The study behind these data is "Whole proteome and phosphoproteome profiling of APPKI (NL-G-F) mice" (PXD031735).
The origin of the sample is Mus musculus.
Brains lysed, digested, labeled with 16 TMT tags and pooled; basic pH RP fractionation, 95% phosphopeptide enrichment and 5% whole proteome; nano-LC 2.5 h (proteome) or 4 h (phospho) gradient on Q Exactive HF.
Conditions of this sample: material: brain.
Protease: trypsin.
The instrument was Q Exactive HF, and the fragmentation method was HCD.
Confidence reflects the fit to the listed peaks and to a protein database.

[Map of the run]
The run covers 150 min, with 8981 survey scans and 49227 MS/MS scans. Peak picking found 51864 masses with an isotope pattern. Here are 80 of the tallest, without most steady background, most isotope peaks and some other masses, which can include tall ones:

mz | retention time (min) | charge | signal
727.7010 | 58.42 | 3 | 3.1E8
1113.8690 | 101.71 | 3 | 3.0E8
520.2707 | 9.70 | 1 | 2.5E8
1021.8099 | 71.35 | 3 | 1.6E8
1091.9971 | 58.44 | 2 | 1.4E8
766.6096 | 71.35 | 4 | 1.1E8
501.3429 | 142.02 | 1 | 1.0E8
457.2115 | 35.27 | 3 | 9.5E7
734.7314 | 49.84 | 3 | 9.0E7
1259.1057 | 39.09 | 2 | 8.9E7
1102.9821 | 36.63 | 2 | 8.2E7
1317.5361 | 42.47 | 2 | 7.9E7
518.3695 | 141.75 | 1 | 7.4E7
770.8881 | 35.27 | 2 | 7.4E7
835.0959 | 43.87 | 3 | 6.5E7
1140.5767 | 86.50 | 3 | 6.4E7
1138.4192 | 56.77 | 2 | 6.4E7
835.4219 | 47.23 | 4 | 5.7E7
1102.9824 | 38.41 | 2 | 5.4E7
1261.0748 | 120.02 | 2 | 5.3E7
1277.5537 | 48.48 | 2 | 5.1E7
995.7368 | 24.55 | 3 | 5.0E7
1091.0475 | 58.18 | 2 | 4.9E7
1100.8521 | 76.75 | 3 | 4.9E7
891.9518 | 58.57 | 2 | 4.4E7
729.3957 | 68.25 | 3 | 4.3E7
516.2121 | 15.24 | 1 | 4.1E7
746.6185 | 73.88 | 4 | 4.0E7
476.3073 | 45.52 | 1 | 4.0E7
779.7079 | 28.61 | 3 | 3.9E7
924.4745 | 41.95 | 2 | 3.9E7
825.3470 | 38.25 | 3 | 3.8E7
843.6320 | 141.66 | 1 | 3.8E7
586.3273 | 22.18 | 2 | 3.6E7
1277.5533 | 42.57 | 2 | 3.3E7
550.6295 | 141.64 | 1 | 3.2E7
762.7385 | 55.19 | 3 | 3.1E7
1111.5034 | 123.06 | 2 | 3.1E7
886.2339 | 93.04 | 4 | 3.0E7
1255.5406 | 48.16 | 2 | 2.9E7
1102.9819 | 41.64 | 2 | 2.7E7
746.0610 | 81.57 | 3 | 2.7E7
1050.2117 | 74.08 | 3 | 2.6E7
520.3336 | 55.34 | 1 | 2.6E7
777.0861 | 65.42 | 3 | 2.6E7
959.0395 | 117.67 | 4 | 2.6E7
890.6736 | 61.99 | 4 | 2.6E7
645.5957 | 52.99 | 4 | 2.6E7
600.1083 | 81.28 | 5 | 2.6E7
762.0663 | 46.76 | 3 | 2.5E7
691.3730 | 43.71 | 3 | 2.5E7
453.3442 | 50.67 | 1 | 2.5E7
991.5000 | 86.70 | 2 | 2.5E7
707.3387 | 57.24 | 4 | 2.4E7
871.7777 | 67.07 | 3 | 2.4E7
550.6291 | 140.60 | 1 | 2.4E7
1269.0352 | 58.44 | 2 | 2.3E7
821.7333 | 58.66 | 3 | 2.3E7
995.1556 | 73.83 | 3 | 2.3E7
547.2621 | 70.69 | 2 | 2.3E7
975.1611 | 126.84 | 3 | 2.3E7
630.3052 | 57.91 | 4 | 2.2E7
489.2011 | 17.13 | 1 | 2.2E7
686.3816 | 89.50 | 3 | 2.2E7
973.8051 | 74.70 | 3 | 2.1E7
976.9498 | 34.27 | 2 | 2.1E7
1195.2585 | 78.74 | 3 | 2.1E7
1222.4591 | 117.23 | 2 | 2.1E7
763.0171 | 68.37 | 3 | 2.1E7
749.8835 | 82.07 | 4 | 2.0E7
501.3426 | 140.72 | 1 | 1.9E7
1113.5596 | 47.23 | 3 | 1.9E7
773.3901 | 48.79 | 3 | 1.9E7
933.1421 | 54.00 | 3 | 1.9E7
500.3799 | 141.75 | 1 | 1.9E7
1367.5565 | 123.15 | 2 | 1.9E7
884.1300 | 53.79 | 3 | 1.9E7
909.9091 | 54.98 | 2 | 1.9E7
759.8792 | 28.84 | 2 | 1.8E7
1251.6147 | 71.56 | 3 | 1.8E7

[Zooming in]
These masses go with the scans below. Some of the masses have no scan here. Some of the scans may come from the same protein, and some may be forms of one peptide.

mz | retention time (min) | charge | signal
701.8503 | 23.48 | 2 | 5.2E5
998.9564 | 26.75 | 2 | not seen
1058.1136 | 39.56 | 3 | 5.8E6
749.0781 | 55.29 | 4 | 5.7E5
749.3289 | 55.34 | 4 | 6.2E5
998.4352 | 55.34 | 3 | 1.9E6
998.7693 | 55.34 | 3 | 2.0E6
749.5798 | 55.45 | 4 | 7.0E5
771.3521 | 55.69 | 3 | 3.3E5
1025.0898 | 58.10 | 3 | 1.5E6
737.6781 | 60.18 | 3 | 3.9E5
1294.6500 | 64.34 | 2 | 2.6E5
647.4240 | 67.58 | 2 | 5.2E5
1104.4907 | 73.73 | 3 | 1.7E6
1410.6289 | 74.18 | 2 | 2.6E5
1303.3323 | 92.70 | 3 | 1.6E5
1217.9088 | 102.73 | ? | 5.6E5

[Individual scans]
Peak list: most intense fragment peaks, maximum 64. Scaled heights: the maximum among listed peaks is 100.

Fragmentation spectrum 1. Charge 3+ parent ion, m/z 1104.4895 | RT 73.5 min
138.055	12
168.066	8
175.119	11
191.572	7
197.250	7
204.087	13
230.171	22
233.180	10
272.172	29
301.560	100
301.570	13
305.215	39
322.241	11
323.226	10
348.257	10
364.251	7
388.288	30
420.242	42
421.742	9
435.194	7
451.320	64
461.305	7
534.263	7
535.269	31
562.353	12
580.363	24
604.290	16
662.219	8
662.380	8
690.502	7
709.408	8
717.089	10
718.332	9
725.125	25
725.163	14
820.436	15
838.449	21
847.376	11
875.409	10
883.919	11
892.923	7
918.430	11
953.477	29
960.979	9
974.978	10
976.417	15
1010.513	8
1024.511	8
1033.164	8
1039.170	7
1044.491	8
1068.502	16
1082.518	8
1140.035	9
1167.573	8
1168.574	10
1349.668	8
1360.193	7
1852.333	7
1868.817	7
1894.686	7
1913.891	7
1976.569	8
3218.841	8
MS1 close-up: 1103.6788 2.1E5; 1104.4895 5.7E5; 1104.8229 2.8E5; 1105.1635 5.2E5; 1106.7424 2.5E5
Explained peaks:
305.215,intact tag
420.242,b1
451.320,y1
535.269,b2
562.353,y2-H2O
580.363,y2
604.290,b3-H3PO4
662.380,internal-NK(+304.21)D
709.408,y3
718.332,b4-H3PO4
820.436,y4-H2O
838.449,y4
847.376,b5-H3PO4
883.919,b10-H3PO4++
953.477,y5
976.417,b6-H3PO4
1068.502,y6
1167.573,y7
1168.574,y7 M+1
1349.668,y9-H3PO4
Putative IDs: {"(+304.21)-DDS(+79.97)NEEENK(+304.21)DS(+79.97)LVDDEEEK(+304.21)": 0.99}

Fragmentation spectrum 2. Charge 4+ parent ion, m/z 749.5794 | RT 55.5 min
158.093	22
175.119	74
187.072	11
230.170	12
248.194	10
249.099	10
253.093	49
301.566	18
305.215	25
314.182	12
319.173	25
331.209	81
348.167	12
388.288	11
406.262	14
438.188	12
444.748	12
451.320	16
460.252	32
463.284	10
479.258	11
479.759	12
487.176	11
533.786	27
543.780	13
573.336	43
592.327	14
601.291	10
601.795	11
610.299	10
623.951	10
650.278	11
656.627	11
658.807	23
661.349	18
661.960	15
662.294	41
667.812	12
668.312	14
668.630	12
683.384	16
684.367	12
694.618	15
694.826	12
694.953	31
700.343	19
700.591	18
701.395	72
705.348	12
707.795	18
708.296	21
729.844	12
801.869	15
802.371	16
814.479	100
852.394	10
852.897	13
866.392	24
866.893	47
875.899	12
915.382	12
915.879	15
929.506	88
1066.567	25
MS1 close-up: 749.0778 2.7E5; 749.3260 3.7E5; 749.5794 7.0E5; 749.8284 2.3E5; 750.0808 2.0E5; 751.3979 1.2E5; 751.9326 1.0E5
Explained peaks:
158.093,y1-NH3
175.119,y1
187.072,internal-GE
253.093,internal-HD
305.215,intact tag
314.182,y3-NH3
331.209,y3
406.262,b1
444.748,b6-H3PO4++
460.252,y4
463.284,b2
533.786,y9++
573.336,y5
592.327,b3
610.299,b9-H3PO4++
650.278,b9-H2O++
661.349,b4-H3PO4
667.812,b10-H3PO4++
668.312,b10-H3PO4++ M+1
683.384,y6-H2O
684.367,y6-NH3
701.395,y6
707.795,b10-H2O++
708.296,b10-H2O++ M+1
814.479,y7
915.382,b15-H3PO4++
915.879,b15-H3PO4++ M+1
929.506,y8
1066.567,y9
Putative IDs: {"(+304.21)-TGES(+79.97)ARSEDDAAS(+79.97)GEHDIQIEGVR at M+2": 0.60, "(+304.21)-TGES(+79.97)ARS(+79.97)EDDAASGEHDIQIEGVR at M+2": 0.35}

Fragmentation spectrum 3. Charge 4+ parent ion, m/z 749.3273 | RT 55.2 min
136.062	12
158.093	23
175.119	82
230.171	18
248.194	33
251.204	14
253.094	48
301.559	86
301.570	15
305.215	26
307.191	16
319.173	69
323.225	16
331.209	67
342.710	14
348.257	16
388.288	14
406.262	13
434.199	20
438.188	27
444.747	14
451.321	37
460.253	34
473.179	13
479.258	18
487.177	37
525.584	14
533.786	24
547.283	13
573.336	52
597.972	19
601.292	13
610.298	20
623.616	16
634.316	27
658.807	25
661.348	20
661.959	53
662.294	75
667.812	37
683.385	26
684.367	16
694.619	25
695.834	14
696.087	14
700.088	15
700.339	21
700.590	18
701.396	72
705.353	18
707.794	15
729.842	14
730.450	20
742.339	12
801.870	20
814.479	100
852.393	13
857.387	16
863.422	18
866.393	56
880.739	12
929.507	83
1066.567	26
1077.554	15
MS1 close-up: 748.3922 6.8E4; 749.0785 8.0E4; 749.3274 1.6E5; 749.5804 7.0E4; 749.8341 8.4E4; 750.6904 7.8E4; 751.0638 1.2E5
Explained peaks:
158.093,y1-NH3
175.119,y1
305.215,intact tag
331.209,y3
406.262,b1
444.747,b6-H3PO4++
460.253,y4
533.786,y9++
573.336,y5
610.298,b9-H3PO4++
661.348,b4-H3PO4
667.812,b10-H3PO4++
683.385,y6-H2O
684.367,y6-NH3
701.396,y6
707.794,b10-H2O++
814.479,y7
929.507,y8
1066.567,y9
Putative IDs: {"(+304.21)-TGES(+79.97)ARSEDDAAS(+79.97)GEHDIQIEGVR at M+1": 0.85, "(+304.21)-TGESARS(+79.97)EDDAAS(+79.97)GEHDIQIEGVR at M+1": 0.05}

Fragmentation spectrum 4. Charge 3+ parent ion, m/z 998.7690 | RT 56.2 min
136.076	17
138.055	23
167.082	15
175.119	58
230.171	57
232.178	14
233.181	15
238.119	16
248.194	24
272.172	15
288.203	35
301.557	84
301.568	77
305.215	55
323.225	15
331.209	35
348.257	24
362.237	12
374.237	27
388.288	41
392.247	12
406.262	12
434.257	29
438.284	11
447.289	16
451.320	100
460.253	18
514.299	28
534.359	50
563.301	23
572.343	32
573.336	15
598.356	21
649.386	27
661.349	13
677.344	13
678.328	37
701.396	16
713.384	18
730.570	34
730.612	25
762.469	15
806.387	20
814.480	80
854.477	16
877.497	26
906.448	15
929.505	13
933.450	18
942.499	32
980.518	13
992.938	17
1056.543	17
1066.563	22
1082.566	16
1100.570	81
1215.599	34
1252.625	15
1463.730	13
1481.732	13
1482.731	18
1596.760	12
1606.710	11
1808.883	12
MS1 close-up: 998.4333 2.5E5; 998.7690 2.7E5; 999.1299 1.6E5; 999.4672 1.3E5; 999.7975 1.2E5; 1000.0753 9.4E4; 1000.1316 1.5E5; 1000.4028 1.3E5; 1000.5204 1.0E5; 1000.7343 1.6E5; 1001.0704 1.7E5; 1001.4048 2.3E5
Explained peaks:
175.119,y1
305.215,intact tag
331.209,y3
406.262,b1
460.253,y4
573.336,y5
661.349,b4-H3PO4
701.396,y6
814.480,y7
929.505,y8
1066.563,y9
1252.625,y11
1463.730,y14-H2O
1481.732,y14
1482.731,y14 M+1
1596.760,y15
Putative IDs: {"(+304.21)-TGES(+79.97)ARS(+79.97)EDDAASGEHDIQIEGVR at M+1": 0.90}

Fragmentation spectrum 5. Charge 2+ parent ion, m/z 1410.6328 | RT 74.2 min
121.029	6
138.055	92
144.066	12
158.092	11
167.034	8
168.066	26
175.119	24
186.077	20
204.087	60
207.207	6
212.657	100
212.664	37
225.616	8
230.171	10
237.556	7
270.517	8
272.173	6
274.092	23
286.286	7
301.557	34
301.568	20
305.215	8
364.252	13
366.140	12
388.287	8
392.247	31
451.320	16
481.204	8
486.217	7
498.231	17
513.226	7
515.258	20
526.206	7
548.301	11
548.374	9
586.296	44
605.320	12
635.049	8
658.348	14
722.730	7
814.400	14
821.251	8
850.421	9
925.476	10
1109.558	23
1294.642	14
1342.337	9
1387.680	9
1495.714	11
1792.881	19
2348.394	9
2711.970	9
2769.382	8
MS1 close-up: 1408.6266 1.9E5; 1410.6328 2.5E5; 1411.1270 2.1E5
Explained peaks:
158.092,y1-NH3
175.119,y1
305.215,intact tag
364.252,a1
392.247,b1
498.231,y4-NH3
515.258,y4
548.301,b3-H3PO4
586.296,y5
605.320,b4-H3PO4
850.421,b7-H3PO4
925.476,y8
1109.558,y10
1294.642,y12
Putative IDs: {"(+304.21)-SSS(+79.97)GASSPLS(+79.97)AEGQPSPLEAPNER at M+1": 0.30, "(+304.21)-SSSGASS(+79.97)PLS(+79.97)AEGQPSPLEAPNER at M+1": 0.20, "(+304.21)-SS(+79.97)SGASSPLS(+79.97)AEGQPSPLEAPNER at M+1": 0.15, "(+304.21)-SSSGAS(+79.97)SPLS(+79.97)AEGQPSPLEAPNER at M+1": 0.05, "none of these": 0.30}

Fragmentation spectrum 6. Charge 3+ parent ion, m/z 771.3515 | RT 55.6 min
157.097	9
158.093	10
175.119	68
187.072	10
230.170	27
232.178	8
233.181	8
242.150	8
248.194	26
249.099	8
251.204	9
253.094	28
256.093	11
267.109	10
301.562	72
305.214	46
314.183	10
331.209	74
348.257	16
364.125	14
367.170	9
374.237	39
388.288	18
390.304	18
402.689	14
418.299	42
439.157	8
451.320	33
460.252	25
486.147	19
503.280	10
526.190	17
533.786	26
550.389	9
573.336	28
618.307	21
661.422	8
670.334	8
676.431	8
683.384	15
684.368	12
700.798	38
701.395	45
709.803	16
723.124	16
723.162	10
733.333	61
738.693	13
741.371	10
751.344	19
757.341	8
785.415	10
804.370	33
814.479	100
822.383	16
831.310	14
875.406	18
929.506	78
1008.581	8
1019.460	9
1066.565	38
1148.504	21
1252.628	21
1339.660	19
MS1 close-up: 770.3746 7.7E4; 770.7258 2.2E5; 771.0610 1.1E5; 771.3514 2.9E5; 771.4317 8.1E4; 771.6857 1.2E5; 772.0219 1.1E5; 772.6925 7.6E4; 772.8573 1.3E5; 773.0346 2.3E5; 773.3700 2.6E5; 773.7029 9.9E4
Explained peaks:
157.097,internal-GV
158.093,y1-NH3
175.119,y1
187.072,internal-DA
242.150,internal-IQ
249.099,internal-EH-H2O
253.094,internal-HD
267.109,internal-EH
305.214,intact tag
314.183,y3-NH3
331.209,y3
439.157,internal-GEHD
460.252,y4
503.280,b2-H3PO4
533.786,y9++
573.336,y5
618.307,b3-H3PO4
670.334,y12++
683.384,y6-H2O
684.368,y6-NH3
700.798,b11-H3PO4++
701.395,y6
733.333,b4-H3PO4
738.693,prec-H3PO4+++
741.371,y14++
757.341,b12-H3PO4++
804.370,b5-H3PO4
814.479,y7
831.310,b4
875.406,b6-H3PO4
929.506,y8
1019.460,b8-H3PO4
1066.565,y9
1148.504,b9-H3PO4
1252.628,y11
1339.660,y12
Putative IDs: {"(+304.21)-S(+79.97)EDDAASGEHDIQIEGVR": 0.99}

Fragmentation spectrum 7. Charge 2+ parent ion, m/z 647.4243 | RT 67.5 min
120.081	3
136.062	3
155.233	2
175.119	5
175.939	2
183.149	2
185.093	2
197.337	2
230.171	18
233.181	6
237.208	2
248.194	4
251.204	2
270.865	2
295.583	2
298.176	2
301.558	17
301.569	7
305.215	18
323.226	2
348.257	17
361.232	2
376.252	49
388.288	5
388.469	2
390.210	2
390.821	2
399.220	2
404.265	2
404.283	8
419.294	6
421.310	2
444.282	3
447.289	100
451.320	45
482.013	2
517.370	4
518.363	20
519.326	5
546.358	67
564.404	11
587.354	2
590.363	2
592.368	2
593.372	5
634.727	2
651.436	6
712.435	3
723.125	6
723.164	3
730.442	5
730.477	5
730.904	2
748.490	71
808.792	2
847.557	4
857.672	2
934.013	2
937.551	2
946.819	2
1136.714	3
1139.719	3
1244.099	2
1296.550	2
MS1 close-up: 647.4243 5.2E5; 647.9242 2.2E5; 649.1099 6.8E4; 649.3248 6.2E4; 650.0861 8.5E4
Explained peaks:
185.093,internal-PS
298.176,internal-PSI
305.215,intact tag
348.257,a1
376.252,b1
419.294,a2
447.289,b2
451.320,y1
518.363,a3
546.358,b3
564.404,y2
651.436,y3
712.435,b5-H2O
730.442,b5
730.477,y4-H2O
748.490,y4
847.557,y5
Putative IDs: {"(+304.21)-AAVPSIK(+304.21)": 0.95}

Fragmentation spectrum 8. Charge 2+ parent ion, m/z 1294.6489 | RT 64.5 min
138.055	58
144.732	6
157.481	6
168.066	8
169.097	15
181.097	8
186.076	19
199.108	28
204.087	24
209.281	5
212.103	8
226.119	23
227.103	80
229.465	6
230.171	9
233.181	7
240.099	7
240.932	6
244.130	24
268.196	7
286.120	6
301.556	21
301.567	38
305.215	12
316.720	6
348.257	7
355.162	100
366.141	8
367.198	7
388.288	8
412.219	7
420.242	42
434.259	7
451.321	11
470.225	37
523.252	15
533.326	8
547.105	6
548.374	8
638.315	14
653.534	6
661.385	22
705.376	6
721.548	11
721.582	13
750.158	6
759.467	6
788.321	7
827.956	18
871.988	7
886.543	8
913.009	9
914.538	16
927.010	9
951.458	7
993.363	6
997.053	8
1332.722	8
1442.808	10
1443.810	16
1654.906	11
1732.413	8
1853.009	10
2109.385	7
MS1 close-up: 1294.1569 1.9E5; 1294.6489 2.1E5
Explained peaks:
169.097,internal-PA
181.097,internal-PT-H2O
199.108,internal-PT
226.119,y2-H2O
227.103,y2-NH3
244.130,y2
305.215,intact tag
355.162,y3-H2O
367.198,internal-PTPA
420.242,b1
470.225,y4
523.252,y5-H2O
533.326,b2
638.315,y6
661.385,b3
827.956,b13-H3PO4++
886.543,a5
914.538,b5
1442.808,b11-H3PO4
1443.810,b11-H3PO4 M+1
Putative IDs: {"(+304.21)-DIQPRPPPPAS(+79.97)PN(+0.98)PTPAPEQP": 0.45, "(+304.21)-DIQPRPPPPASPNPT(+79.97)PAPEQP at M+1": 0.40, "none of these": 0.15}

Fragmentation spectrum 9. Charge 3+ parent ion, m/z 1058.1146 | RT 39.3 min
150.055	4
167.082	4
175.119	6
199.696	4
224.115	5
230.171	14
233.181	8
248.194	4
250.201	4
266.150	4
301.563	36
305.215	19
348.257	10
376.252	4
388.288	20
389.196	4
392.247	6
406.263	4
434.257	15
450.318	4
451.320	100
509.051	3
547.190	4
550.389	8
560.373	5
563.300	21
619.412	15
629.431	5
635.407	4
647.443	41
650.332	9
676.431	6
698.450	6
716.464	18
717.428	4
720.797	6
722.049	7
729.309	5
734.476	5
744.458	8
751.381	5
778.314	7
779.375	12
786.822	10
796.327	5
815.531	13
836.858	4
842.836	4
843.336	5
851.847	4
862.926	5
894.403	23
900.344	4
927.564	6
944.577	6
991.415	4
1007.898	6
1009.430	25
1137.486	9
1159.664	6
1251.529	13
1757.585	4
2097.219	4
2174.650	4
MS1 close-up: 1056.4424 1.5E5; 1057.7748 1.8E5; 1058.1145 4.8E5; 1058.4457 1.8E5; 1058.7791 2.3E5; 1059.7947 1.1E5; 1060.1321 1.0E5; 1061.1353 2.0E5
Explained peaks:
305.215,intact tag
406.263,a1
434.257,b1
451.320,y1
550.389,y2
563.300,b2
629.431,y3-H2O
647.443,y3
650.332,b3
716.464,y4-H3PO4
729.309,b10-H3PO4++
751.381,a4
779.375,b4
786.822,b11-H3PO4++
815.531,y5-H3PO4
894.403,b5
944.577,y6-H3PO4
991.415,b6-H2O
1009.430,b6
1137.486,b7
1159.664,y8-H3PO4
1251.529,b8
Putative IDs: {"(+304.21)-EESEDDQNHS(+79.97)DEDNTEVS(+79.97)PVK(+304.21) at M+1": 0.98}

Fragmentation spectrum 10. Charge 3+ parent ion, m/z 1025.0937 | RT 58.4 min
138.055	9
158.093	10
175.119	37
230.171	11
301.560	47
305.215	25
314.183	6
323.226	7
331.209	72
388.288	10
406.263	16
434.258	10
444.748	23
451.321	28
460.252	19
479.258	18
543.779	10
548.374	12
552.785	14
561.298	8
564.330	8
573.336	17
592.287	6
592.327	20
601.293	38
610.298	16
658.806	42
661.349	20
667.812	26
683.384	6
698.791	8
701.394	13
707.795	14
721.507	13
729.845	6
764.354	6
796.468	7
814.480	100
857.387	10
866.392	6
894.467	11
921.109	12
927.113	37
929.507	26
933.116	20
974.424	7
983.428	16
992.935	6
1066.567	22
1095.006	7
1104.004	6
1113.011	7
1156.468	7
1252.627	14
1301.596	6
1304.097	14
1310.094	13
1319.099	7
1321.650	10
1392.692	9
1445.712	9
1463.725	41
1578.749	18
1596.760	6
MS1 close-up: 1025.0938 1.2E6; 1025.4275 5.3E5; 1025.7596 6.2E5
Against scan 6, this peptide measures about 761.23 Da heavier. Shared peaks include scan 6's y3, y4, y5, y6, y7, y8, y9 and y11.
Explained peaks:
158.093,y1-NH3
175.119,y1
305.215,intact tag
314.183,y3-NH3
331.209,y3
406.263,b1
444.748,b6-H3PO4++
460.252,y4
564.330,a3
573.336,y5
592.327,b3
661.349,b4-H3PO4
683.384,y6-H2O
701.394,y6
707.795,b10-H3PO4++
796.468,y7-H2O
814.480,y7
929.507,y8
1066.567,y9
1252.627,y11
1321.650,y12-H3PO4
1392.692,y13-H3PO4
1463.725,y14-H3PO4
1578.749,y15-H3PO4
Putative IDs: {"(+304.21)-TGES(+79.97)ARS(+79.97)EDDAAS(+79.97)GEHDIQIEGVR": 0.99}

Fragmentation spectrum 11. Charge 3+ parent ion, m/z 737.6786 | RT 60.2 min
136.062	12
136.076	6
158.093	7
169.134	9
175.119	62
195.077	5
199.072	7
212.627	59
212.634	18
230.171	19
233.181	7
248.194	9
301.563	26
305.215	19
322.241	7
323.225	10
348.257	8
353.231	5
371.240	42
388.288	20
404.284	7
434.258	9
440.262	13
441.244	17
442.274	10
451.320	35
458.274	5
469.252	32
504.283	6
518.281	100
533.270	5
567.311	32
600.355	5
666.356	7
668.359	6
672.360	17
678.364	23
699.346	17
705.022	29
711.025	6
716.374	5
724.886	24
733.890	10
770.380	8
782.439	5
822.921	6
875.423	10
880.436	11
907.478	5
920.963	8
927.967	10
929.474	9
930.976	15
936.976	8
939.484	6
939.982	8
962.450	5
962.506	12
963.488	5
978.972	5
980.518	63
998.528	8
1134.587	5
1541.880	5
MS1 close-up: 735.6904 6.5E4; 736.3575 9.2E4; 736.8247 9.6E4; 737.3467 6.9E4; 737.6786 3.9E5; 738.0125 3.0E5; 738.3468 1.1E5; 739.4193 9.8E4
Explained peaks:
158.093,y1-NH3
175.119,y1
305.215,intact tag
353.231,y3-H2O
371.240,y3
440.262,y4-H3PO4
441.244,b5++
518.281,b7-H3PO4++
567.311,b2
668.359,b3
705.022,prec-H3PO4+++
770.380,y7-H3PO4
980.518,y9-H3PO4
Putative IDs: {"(+304.21)-FDTGRAT(+79.97)PLNSES(+79.97)PVR": 0.90, "(+304.21)-FDTGRAT(+79.97)PLNS(+79.97)ESPVR": 0.10}

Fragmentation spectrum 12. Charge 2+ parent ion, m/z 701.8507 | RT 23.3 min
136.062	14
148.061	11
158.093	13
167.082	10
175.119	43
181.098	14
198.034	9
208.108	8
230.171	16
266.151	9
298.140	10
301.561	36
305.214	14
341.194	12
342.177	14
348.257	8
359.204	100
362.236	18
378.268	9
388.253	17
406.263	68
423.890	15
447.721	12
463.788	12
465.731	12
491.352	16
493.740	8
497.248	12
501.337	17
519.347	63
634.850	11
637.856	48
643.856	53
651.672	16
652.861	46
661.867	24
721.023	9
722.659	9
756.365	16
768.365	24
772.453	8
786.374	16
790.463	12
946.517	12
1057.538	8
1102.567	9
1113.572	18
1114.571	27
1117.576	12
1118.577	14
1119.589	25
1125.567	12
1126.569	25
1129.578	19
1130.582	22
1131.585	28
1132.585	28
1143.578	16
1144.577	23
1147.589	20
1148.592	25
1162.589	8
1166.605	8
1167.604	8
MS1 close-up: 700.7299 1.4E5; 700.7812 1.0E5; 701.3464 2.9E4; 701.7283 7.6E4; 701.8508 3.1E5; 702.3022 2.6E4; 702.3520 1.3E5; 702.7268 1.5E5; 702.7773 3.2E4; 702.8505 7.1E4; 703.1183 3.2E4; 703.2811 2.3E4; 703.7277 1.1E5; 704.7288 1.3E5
Explained peaks:
158.093,y1-NH3
175.119,y1
305.214,intact tag
341.194,y3-H2O
342.177,y3-NH3
359.204,y3
378.268,a1
406.263,b1
491.352,a2
501.337,b2-H2O
519.347,b2
652.861,prec-H3PO4++
772.453,b5-H2O
786.374,y8-H3PO4
790.463,b5
946.517,b7-H3PO4
Putative IDs: {"(+304.21)-TLPSSSS(+79.97)PSR": 0.95}

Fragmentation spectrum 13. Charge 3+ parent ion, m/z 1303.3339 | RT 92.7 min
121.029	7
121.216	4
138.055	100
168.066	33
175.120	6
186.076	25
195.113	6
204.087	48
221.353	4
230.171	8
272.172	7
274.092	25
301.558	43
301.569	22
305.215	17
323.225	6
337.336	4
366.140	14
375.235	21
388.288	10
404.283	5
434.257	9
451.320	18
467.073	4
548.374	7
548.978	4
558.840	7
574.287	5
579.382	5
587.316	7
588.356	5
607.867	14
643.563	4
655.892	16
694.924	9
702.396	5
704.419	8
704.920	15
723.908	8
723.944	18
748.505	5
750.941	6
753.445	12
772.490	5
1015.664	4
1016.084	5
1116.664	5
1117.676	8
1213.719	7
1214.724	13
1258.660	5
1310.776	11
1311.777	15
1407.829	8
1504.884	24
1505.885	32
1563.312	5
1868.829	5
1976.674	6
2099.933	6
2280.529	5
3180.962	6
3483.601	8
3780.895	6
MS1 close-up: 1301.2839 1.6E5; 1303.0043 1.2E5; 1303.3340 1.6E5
Explained peaks:
175.120,y1
305.215,intact tag
375.235,y3
558.840,y7++
587.316,y5
655.892,y9++
702.396,b7++
704.419,y10++
704.920,y10++ M+1
1116.664,y7
1117.676,y7 M+1
1213.719,y8
1214.724,y8 M+1
1310.776,y9
1311.777,y9 M+1
1407.829,y10
1504.884,y11
1505.885,y11 M+1
Putative IDs: {"(+304.21)-S(+79.97)K(+304.21)GSLEITES(+79.97)QSADAEPPPPPK(+304.21)PDLSR at M+2": 0.15, "(+304.21)-S(+79.97)K(+304.21)GSLEITESQS(+79.97)ADAEPPPPPK(+304.21)PDLSR at M+2": 0.15, "(+304.21)-SK(+304.21)GS(+79.97)LEITES(+79.97)QSADAEPPPPPK(+304.21)PDLSR at M+2": 0.15, "(+304.21)-SK(+304.21)GS(+79.97)LEITESQS(+79.97)ADAEPPPPPK(+304.21)PDLSR at M+2": 0.15, "none of these": 0.40}

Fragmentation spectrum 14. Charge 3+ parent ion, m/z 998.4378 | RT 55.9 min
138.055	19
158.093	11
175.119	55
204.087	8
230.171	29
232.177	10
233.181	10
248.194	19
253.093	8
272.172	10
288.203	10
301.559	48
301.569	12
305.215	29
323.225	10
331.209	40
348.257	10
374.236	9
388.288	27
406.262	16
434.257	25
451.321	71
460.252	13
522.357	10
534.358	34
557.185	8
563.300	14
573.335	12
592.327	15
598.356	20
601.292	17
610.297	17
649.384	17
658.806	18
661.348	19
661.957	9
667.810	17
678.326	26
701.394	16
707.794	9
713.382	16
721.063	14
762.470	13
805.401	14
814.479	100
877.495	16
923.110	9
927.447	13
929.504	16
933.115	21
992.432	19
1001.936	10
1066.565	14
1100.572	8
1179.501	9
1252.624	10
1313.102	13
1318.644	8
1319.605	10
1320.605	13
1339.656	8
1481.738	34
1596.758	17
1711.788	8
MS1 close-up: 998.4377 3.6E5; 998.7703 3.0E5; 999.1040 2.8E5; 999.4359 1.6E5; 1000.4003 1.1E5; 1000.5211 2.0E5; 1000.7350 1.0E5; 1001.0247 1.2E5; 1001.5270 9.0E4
Against scan 10, the neutral mass is about 79.97 Da lighter. The peaks in common include scan 10's y3, y4, y5, y6, y7, y8, y9 and y11.
Explained peaks:
158.093,y1-NH3
175.119,y1
305.215,intact tag
331.209,y3
406.262,b1
460.252,y4
573.335,y5
592.327,b3
661.348,b4-H3PO4
701.394,y6
707.794,b10-H3PO4++
814.479,y7
929.504,y8
992.432,prec-H2O+++
1066.565,y9
1252.624,y11
1339.656,y12
1481.738,y14
1596.758,y15
1711.788,y16
Putative IDs: {"(+304.21)-TGES(+79.97)ARS(+79.97)EDDAASGEHDIQIEGVR": 0.99}

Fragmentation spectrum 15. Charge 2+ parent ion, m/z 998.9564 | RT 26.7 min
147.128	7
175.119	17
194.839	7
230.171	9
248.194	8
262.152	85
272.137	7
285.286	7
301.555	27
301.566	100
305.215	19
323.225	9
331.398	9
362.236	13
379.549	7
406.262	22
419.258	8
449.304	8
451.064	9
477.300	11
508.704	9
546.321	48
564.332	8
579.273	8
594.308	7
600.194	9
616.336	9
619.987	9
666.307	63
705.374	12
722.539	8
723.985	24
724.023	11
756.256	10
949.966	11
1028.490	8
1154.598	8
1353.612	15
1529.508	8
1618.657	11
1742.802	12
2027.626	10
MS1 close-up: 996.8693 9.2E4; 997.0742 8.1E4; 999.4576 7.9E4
Explained peaks:
175.119,y1
262.152,y2
305.215,intact tag
406.262,b1
449.304,a2
477.300,b2
546.321,b3-H3PO4
579.273,y5
666.307,y6
949.966,prec-H3PO4++
1353.612,y13
Putative IDs: {"(+304.21)-TAS(+79.97)PSTSSIDSTTDSR": 0.85, "none of these": 0.15}

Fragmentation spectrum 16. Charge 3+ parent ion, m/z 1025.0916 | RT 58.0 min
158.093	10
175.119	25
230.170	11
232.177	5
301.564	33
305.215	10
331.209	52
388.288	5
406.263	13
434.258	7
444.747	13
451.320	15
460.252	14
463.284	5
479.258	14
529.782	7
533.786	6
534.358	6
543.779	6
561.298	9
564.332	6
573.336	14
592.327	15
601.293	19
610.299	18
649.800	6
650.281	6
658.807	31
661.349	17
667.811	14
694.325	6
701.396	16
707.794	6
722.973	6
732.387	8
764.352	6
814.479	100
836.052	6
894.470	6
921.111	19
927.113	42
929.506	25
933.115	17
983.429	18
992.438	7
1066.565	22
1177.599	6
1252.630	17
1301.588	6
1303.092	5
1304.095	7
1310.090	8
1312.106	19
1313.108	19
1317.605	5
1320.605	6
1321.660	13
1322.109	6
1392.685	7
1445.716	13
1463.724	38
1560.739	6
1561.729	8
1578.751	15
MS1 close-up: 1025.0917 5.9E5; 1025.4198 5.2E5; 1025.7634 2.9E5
Same precursor as scan 10 and at about the same time. The peaks in common include that scan's y3, y4, y5, y6, y7, y8, y9 and y11.
Explained peaks:
158.093,y1-NH3
175.119,y1
305.215,intact tag
331.209,y3
406.263,b1
444.747,b6-H3PO4++
460.252,y4
463.284,b2
533.786,y9++
564.332,a3
573.336,y5
592.327,b3
650.281,b9-H3PO4++
661.349,b4-H3PO4
701.396,y6
707.794,b10-H3PO4++
732.387,b5-H3PO4
814.479,y7
929.506,y8
992.438,prec-H3PO4+++
1066.565,y9
1177.599,y10-H2O
1252.630,y11
1321.660,y12-H3PO4
1392.685,y13-H3PO4
1463.724,y14-H3PO4
1578.751,y15-H3PO4
Putative IDs: {"(+304.21)-TGES(+79.97)ARS(+79.97)EDDAAS(+79.97)GEHDIQIEGVR": 0.85, "none of these": 0.15}

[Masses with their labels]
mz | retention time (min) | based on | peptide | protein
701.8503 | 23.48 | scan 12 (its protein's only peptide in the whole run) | (+304.21)-TLPSSSS(+79.97)PSR | Zfand2b (rests on one peptide)
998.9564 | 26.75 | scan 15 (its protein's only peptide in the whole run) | (+304.21)-TAS(+79.97)PSTSSIDSTTDSR | Acap3 (rests on one peptide)
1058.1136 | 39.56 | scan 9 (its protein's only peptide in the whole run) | (+304.21)-EESEDDQNHS(+79.97)DEDNTEVS(+79.97)PVK(+304.21) at M+1 | Rasgrf1 (rests on one peptide)
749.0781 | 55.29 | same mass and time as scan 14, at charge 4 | (+304.21)-TGES(+79.97)ARS(+79.97)EDDAASGEHDIQIEGVR | Svop
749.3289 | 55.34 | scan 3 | (+304.21)-TGES(+79.97)ARSEDDAAS(+79.97)GEHDIQIEGVR at M+1 (site uncertain) | Svop
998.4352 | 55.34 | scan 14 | (+304.21)-TGES(+79.97)ARS(+79.97)EDDAASGEHDIQIEGVR | Svop
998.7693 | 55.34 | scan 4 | (+304.21)-TGES(+79.97)ARS(+79.97)EDDAASGEHDIQIEGVR at M+1 | Svop
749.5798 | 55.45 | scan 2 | (+304.21)-TGES(+79.97)ARSEDDAAS(+79.97)GEHDIQIEGVR at M+2 (site uncertain) | Svop
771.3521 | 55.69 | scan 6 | (+304.21)-S(+79.97)EDDAASGEHDIQIEGVR | Svop
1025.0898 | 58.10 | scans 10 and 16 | (+304.21)-TGES(+79.97)ARS(+79.97)EDDAAS(+79.97)GEHDIQIEGVR | Svop
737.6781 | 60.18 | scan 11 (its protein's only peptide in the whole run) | (+304.21)-FDTGRAT(+79.97)PLNSES(+79.97)PVR (site uncertain) | C2cd2 (rests on one peptide)
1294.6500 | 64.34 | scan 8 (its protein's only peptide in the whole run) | (+304.21)-DIQPRPPPPAS(+79.97)PN(+0.98)PTPAPEQP (modification uncertain) | Cpne9 (rests on one peptide)
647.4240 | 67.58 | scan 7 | (+304.21)-AAVPSIK(+304.21) | Pgk1
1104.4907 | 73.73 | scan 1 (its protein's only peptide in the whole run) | (+304.21)-DDS(+79.97)NEEENK(+304.21)DS(+79.97)LVDDEEEK(+304.21) | Tmx4 (rests on one peptide)
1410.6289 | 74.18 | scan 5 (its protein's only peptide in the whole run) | (+304.21)-SSS(+79.97)GASSPLS(+79.97)AEGQPSPLEAPNER at M+1 (only a guess) | Kif1a, if the peptide is right (rests on one peptide)
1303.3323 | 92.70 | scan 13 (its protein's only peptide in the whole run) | (+304.21)-S(+79.97)K(+304.21)GSLEITES(+79.97)QSADAEPPPPPK(+304.21)PDLSR at M+2 (only a guess) | Zdhhc5, if the peptide is right (rests on one peptide)
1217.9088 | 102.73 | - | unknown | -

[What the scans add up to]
- Scans 2, 3, 4, 6, 10, 14 and 16: 2 peptides of Synaptic vesicle 2-related protein (Svop, Q8BFT9). These scans cover residues 19-42 of its 548 residues.